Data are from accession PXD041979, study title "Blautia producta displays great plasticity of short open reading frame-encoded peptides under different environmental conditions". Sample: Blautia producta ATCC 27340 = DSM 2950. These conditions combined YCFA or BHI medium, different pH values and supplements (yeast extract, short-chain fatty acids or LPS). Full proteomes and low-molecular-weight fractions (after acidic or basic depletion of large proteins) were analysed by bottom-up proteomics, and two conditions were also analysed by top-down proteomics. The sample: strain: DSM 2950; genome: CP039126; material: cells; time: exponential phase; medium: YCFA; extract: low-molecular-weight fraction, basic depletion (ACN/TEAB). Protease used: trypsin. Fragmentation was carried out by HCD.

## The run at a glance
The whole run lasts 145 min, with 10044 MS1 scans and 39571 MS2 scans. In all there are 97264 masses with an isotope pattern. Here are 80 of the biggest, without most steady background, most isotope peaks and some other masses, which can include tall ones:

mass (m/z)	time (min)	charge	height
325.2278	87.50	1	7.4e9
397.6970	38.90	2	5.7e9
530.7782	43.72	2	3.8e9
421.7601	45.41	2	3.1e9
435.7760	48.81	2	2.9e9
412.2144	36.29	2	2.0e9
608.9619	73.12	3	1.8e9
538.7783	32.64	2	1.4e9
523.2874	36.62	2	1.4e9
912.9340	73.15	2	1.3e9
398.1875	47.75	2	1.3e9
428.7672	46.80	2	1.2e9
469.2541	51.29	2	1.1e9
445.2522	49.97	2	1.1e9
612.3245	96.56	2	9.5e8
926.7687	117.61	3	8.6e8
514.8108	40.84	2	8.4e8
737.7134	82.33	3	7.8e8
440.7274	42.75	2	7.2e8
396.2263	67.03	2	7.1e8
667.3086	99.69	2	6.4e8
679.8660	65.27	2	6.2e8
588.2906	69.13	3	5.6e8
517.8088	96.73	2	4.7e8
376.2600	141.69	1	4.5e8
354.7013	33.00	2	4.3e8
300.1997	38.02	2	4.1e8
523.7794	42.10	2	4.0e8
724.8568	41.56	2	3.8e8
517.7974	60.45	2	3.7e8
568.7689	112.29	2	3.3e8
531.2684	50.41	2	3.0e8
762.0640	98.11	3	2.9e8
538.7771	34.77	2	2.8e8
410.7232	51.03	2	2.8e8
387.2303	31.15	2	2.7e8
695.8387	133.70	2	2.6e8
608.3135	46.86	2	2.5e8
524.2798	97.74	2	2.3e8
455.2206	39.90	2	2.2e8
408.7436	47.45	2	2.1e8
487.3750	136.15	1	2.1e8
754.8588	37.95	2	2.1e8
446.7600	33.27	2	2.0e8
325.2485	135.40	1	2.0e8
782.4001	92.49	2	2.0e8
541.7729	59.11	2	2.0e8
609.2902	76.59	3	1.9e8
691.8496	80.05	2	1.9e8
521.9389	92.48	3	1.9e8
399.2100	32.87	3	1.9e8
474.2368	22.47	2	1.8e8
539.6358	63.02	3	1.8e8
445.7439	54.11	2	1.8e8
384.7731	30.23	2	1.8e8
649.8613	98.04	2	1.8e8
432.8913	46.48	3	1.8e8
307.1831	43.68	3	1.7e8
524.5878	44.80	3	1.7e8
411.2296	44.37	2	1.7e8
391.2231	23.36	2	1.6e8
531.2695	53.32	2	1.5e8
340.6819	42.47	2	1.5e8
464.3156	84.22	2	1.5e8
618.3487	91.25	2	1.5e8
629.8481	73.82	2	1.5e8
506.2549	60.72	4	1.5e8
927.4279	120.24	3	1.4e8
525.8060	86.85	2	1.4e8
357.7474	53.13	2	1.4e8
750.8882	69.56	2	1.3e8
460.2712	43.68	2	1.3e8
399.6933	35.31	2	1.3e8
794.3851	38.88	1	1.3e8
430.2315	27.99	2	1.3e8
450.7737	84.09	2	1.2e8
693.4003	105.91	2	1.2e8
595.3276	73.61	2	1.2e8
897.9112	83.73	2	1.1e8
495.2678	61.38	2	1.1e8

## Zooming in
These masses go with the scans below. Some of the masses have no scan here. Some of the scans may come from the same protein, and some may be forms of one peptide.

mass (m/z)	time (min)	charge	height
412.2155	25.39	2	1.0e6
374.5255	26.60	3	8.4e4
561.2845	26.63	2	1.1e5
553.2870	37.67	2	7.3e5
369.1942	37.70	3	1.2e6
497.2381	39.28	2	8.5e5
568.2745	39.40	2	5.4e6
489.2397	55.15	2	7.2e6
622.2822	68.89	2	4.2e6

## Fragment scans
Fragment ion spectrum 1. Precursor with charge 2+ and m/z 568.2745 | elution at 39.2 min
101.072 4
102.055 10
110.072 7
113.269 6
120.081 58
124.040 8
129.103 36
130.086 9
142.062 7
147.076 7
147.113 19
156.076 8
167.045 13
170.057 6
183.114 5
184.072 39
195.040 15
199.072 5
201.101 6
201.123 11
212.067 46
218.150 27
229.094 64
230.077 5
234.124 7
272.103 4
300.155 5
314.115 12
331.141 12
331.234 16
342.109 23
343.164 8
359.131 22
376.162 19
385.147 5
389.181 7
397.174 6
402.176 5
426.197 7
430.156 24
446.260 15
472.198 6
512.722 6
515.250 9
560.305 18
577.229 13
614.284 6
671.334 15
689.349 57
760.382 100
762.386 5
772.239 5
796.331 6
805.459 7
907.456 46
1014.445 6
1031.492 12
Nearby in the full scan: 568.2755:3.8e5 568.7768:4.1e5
Match: NNFAENDIAK
Certainty: 0.99
From: Helix-turn-helix transcriptional regulator (GXM18_18640, A0ABX6JGL8)
Matched peaks: 760.38 is y7; 229.09 is b2; 120.08 is imm(F); 689.35 is y6; 907.46 is y8; 212.07 is b2-NH3; 129.10 is y1-H2O; 218.15 is y2; 430.16 is AEND internal; 359.13 is b3-NH3; 147.11 is y1; 376.16 is b3; 560.31 is y5; 331.23 is y3; 446.26 is y4; 671.33 is y6-H2O; 201.12 is y2-NH3; 102.06 is imm(E); 130.09 is y1-NH3; 343.16 is NDI internal; 201.10 is a2; 230.08 is ND internal; 300.16 is DIA internal

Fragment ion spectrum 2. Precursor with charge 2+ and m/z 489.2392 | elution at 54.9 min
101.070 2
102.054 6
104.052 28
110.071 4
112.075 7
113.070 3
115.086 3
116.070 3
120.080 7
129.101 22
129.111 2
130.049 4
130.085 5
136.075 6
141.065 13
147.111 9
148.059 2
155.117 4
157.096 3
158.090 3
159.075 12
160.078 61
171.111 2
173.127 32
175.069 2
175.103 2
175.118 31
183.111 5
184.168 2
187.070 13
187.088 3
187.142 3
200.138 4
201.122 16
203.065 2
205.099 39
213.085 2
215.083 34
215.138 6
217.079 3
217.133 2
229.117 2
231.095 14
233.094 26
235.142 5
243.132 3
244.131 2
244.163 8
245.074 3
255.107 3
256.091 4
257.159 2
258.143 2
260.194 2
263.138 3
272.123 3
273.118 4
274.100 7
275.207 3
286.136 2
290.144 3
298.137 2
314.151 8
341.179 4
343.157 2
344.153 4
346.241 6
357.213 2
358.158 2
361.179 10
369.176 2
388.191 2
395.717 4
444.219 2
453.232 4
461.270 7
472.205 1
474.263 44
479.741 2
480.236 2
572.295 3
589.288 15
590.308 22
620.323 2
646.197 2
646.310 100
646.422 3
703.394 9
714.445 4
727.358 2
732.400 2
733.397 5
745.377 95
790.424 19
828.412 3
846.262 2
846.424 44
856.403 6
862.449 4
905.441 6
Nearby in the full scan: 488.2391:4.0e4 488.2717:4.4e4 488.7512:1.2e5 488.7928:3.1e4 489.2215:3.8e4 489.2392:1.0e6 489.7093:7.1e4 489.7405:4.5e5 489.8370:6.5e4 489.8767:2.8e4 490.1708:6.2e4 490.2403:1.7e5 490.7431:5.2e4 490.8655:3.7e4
Match: MTVGDLADR
Certainty: 0.99
From: Helix-turn-helix transcriptional regulator (GXM18_18640, A0ABX6JGL8)
Matched peaks: 646.31 is y6; 745.38 is y7; 474.26 is y4; 846.42 is y8; 205.10 is a2; 215.08 is b2-H2O; 173.13 is TV-CO internal; 175.12 is y1; 104.05 is imm(M); 233.09 is b2; 129.10 is VG-CO internal; 201.12 is TV internal; 589.29 is y5; 187.07 is AD internal; 159.08 is AD-CO internal; 361.18 is y3; 314.15 is b3-H2O; 183.11 is TV-H2O internal; 344.15 is y3-NH3; 273.12 is y2-NH3; 290.14 is y2; 828.41 is y8-H2O; 272.12 is VGD internal; 157.10 is VG internal; 158.09 is y1-NH3; 286.14 is GDL internal; 258.14 is TVG internal; 229.12 is DL internal; 129.11 is imm(R)

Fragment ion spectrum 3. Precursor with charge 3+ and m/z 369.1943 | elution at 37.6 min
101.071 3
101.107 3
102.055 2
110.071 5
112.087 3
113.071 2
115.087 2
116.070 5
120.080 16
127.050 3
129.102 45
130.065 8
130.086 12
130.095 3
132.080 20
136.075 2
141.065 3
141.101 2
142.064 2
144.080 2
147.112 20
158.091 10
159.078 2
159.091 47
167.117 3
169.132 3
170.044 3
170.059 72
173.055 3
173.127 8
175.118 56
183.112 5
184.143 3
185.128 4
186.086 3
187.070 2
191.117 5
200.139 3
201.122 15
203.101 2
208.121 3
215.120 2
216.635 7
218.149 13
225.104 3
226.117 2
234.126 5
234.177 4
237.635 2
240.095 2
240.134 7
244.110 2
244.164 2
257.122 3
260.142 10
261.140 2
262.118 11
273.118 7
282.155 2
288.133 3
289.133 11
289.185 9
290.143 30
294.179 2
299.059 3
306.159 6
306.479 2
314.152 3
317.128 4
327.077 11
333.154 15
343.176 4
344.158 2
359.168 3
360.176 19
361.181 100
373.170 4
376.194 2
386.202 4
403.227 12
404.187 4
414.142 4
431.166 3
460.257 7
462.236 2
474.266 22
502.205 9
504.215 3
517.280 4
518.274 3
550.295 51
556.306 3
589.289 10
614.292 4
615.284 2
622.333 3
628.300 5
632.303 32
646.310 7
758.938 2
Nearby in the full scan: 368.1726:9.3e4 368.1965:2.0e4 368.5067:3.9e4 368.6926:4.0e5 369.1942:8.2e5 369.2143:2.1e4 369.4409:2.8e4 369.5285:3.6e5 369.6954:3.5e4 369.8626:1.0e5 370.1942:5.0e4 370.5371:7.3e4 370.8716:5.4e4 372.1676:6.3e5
Relative to scan 2, the neutral mass is about 128.10 Da heavier. The peaks in common include that scan's y1, y2, y3, y4, y5 and y6.
Match: KMTVGDLADR
Certainty: 0.99
From: Helix-turn-helix transcriptional regulator (GXM18_18640, A0ABX6JGL8)
Matched peaks: 361.18 is y3; 175.12 is y1; 632.30 is b6; 290.14 is y2; 474.27 is y4; 589.29 is y5; 260.14 is b2; 158.09 is y1-NH3; 460.26 is b4; 646.31 is y6; 273.12 is y2-NH3; 628.30 is y6-H2O; 517.28 is b5; 373.17 is TVGD internal; 343.18 is b3-H2O; 614.29 is b6-H2O; 112.09 is imm(R-NH3); 101.11 is a1; 344.16 is b3-NH3; 237.64 is y4^2; 615.28 is b6-NH3

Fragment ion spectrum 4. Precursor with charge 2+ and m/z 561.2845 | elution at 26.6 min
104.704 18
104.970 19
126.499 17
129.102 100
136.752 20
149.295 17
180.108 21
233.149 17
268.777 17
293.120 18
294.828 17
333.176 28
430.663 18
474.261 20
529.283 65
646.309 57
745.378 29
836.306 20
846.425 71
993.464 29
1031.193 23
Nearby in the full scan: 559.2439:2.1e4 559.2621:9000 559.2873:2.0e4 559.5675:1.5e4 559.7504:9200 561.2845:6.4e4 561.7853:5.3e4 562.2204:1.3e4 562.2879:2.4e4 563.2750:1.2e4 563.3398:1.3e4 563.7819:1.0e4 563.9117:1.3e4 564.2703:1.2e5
Relative to scan 2, this peptide measures about 144.09 Da heavier. Recurring here: scan 2's y4, y6, y7 and y8.
Match: KM(ox)TVGDLADR
Certainty: 0.99
From: Helix-turn-helix transcriptional regulator (GXM18_18640, A0ABX6JGL8)
Matched peaks: 846.43 is y8; 529.28 is p-CH4SO^2; 646.31 is y6; 745.38 is y7; 993.46 is y9; 474.26 is y4

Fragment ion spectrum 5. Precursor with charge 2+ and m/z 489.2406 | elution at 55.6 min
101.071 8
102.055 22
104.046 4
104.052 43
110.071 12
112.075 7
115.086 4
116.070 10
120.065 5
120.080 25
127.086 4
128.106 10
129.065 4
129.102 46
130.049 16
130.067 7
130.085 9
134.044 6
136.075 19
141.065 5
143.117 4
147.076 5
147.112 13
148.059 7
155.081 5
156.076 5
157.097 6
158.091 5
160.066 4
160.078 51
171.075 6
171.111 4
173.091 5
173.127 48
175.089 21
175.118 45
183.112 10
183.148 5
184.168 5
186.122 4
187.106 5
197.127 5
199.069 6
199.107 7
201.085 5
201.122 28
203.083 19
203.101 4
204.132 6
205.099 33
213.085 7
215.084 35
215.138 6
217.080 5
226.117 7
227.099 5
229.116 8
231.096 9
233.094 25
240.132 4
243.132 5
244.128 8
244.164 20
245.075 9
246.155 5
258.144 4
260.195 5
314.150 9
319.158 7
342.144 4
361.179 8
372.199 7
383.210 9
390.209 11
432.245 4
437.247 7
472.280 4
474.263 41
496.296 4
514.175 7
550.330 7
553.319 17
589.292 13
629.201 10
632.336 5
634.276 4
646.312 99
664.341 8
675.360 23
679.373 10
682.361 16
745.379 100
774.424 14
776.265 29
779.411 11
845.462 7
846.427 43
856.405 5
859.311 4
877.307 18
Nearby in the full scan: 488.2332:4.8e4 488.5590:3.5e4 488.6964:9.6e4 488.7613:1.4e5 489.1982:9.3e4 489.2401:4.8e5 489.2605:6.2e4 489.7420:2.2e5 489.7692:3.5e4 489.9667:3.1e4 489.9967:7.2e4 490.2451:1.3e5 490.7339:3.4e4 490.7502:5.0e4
The same precursor as scan 2. Shared peaks include that scan's b2, y1, y3, y4, y5, y6, y7 and y8.
Match: MTVGDLADR
Certainty: 0.99
From: Helix-turn-helix transcriptional regulator (GXM18_18640, A0ABX6JGL8)
Matched peaks: 745.38 is y7; 646.31 is y6; 175.12 is y1; 846.43 is y8; 104.05 is imm(M); 474.26 is y4; 215.08 is b2-H2O; 205.10 is a2; 233.09 is b2; 589.29 is y5; 314.15 is b3-H2O; 361.18 is y3; 158.09 is y1-NH3; 240.13 is TVG-H2O internal; 258.14 is TVG internal

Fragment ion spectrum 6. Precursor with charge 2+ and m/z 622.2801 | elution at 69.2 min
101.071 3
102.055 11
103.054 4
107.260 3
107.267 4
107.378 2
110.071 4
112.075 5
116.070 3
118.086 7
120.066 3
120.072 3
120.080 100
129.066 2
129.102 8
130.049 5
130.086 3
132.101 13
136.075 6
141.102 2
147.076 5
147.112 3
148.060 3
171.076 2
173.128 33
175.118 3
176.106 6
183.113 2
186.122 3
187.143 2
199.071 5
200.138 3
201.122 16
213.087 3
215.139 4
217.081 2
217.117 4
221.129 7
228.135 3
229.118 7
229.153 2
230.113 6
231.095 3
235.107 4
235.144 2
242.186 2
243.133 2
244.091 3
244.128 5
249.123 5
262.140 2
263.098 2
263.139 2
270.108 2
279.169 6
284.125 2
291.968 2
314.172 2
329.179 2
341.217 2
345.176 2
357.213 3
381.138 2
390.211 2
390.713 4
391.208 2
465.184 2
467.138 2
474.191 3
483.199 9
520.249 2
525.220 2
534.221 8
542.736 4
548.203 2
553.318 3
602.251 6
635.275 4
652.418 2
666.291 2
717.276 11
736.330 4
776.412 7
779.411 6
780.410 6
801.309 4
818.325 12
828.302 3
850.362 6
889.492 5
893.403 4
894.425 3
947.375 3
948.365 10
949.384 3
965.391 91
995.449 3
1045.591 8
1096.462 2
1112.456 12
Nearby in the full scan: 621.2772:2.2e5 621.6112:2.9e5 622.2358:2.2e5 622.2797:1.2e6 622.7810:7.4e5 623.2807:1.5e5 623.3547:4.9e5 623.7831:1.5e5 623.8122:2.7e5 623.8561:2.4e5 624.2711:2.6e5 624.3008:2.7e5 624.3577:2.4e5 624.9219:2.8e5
Match: FTDRDTNDFI
Certainty: 0.90
From: Helix-turn-helix transcriptional regulator (GXM18_18640, A0ABX6JGL8)
Matched peaks: 120.08 is imm(F); 965.39 is b8; 132.10 is y1; 1112.46 is b9; 948.37 is b8-NH3; 483.20 is b8^2; 221.13 is a2; 850.36 is b7; 279.17 is y2; 249.12 is b2; 199.07 is TD-H2O internal; 736.33 is b6; 635.28 is b5; 947.38 is b8-H2O; 474.19 is b8-H2O^2; 217.08 is TD internal; 520.25 is b4

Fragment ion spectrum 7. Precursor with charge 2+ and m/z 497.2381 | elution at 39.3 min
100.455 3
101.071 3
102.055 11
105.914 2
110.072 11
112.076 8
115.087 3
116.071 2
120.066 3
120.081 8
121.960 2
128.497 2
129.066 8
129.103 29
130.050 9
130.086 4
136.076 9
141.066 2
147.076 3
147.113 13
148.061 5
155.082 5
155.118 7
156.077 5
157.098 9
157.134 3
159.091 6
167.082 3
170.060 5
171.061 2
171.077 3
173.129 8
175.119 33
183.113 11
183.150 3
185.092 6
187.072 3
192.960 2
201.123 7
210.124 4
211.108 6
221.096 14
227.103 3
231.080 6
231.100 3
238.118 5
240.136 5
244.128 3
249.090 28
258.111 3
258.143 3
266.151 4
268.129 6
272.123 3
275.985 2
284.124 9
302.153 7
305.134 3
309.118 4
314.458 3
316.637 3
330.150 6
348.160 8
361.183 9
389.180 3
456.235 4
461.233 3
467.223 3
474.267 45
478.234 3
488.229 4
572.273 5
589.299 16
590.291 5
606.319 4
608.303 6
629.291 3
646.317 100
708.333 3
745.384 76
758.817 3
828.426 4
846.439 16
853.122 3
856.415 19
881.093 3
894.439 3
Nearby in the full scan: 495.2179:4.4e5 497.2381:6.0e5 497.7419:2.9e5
Relative to scan 5, this peptide measures about 16.00 Da heavier. The peaks in common include that scan's y1, y3, y4, y5, y6, y7 and y8. Shifted by that mass: scan 5's b2 to 249.09.
Match: M(ox)TVGDLADR
Certainty: 0.99
From: Helix-turn-helix transcriptional regulator (GXM18_18640, A0ABX6JGL8)
Matched peaks: 646.32 is y6; 745.38 is y7; 474.27 is y4; 175.12 is y1; 129.10 is VG-CO internal; 249.09 is b2; 589.30 is y5; 846.44 is y8; 221.10 is a2; 183.11 is TV-H2O internal; 157.10 is VG internal; 361.18 is y3; 173.13 is TV-CO internal; 348.16 is b3; 201.12 is TV internal; 185.09 is b2-CH4SO; 231.08 is b2-H2O; 330.15 is b3-H2O; 240.14 is TVG-H2O internal; 572.27 is y5-NH3; 828.43 is y8-H2O; 488.23 is p-H2O^2; 272.12 is VGD internal; 187.07 is AD internal; 629.29 is y6-NH3; 258.14 is TVG internal

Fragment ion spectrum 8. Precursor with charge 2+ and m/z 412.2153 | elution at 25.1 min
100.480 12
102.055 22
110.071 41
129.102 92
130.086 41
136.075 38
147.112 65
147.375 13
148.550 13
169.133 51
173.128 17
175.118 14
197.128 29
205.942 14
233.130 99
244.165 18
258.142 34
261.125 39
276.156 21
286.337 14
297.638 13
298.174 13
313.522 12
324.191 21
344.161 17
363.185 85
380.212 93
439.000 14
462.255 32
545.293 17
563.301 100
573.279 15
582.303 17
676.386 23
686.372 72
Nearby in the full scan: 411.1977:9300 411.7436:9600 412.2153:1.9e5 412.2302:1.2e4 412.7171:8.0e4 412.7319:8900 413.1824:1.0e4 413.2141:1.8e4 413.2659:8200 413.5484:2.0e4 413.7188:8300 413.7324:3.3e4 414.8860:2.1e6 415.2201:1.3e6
Match: M(ox)LTVSEK
Certainty: 0.99
From: Helix-turn-helix transcriptional regulator (GXM18_18640, A0ABX6JGL8)
Matched peaks: 563.30 is y5; 233.13 is a2; 380.21 is p-CH4SO^2; 129.10 is y1-H2O; 363.19 is y3; 147.11 is y1; 130.09 is y1-NH3; 261.13 is b2; 258.14 is y2-H2O; 462.26 is y4; 197.13 is b2-CH4SO; 676.39 is y6; 102.06 is imm(E); 276.16 is y2; 545.29 is y5-H2O; 344.16 is b3-H2O; 298.17 is b3-CH4SO

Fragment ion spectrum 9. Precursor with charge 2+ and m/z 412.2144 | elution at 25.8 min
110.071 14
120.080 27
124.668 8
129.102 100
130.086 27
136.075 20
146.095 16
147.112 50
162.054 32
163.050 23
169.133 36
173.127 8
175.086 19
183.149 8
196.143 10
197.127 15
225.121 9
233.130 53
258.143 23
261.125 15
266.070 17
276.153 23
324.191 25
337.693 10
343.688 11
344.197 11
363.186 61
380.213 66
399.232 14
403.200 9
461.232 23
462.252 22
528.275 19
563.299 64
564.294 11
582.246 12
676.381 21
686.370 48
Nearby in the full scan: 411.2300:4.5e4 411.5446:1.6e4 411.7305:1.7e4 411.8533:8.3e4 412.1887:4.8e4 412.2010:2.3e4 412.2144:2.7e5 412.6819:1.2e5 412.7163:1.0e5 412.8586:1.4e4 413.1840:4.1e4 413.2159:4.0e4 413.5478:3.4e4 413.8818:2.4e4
The same precursor as scan 8. The peaks in common include that scan's b2, y1, y2, y3, y4, y5 and y6.
Match: M(ox)LTVSEK
Certainty: 0.99
From: Helix-turn-helix transcriptional regulator (GXM18_18640, A0ABX6JGL8)
Matched peaks: 129.10 is y1-H2O; 380.21 is p-CH4SO^2; 563.30 is y5; 363.19 is y3; 233.13 is a2; 147.11 is y1; 130.09 is y1-NH3; 258.14 is y2-H2O; 276.15 is y2; 462.25 is y4; 676.38 is y6; 197.13 is b2-CH4SO; 261.13 is b2

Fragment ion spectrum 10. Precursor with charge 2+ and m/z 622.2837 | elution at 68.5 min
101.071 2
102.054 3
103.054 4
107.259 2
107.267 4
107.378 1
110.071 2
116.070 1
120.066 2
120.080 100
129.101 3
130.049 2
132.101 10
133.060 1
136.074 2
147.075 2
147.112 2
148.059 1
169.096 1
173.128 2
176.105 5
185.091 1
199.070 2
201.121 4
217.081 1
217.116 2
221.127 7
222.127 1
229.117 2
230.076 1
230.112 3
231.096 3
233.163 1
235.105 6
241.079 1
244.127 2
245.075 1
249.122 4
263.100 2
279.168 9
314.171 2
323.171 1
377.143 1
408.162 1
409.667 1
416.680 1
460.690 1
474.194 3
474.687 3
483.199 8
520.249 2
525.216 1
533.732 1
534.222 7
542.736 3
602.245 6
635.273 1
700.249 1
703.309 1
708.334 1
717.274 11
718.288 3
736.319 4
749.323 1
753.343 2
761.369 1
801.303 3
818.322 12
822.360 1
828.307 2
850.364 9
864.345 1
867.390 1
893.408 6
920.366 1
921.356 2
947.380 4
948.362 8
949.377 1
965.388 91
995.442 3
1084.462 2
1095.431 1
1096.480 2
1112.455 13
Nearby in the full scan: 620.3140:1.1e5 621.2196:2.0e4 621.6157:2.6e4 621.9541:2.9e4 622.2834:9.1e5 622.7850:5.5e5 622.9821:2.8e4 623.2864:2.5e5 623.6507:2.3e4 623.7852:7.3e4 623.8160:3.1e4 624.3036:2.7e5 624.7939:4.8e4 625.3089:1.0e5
Same precursor as scan 6. The peaks in common include scan 6's b5, b6, b7, b8, b8^2, b9, y1 and y2.
Match: FTDRDTNDFI
Certainty: 0.99
From: Helix-turn-helix transcriptional regulator (GXM18_18640, A0ABX6JGL8)
Matched peaks: 120.08 is imm(F); 965.39 is b8; 1112.46 is b9; 132.10 is y1; 279.17 is y2; 850.36 is b7; 948.36 is b8-NH3; 483.20 is b8^2; 221.13 is a2; 235.11 is DF-CO internal; 249.12 is b2; 947.38 is b8-H2O; 736.32 is b6; 995.44 is y8; 474.19 is b8-H2O^2; 474.69 is b8-NH3^2; 520.25 is b4; 1084.46 is a9; 263.10 is DF internal; 1096.48 is y9; 199.07 is TD-H2O internal; 635.27 is b5; 416.68 is b7-H2O^2; 1095.43 is b9-NH3; 217.08 is TD internal; 377.14 is NDF internal; 230.08 is ND internal

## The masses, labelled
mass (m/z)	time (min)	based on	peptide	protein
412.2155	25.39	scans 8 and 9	M(ox)LTVSEK	Helix-turn-helix transcriptional regulator (A0ABX6JGL8)
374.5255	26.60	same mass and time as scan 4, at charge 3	KM(ox)TVGDLADR	Helix-turn-helix transcriptional regulator (A0ABX6JGL8)
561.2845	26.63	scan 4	KM(ox)TVGDLADR	Helix-turn-helix transcriptional regulator (A0ABX6JGL8)
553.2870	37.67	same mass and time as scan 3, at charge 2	KMTVGDLADR	Helix-turn-helix transcriptional regulator (A0ABX6JGL8)
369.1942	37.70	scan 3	KMTVGDLADR	Helix-turn-helix transcriptional regulator (A0ABX6JGL8)
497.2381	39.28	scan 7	M(ox)TVGDLADR	Helix-turn-helix transcriptional regulator (A0ABX6JGL8)
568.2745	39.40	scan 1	NNFAENDIAK	Helix-turn-helix transcriptional regulator (A0ABX6JGL8)
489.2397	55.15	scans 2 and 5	MTVGDLADR	Helix-turn-helix transcriptional regulator (A0ABX6JGL8)
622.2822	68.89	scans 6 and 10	FTDRDTNDFI	Helix-turn-helix transcriptional regulator (A0ABX6JGL8)

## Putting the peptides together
- Scans 1, 2, 3, 4, 5, 6, 7, 8, 9 and 10: 5 peptides of Helix-turn-helix transcriptional regulator (GXM18_18640, A0ABX6JGL8). These scans cover residues 2-8, 17-26, 41-50 and 63-72 of its 72 residues.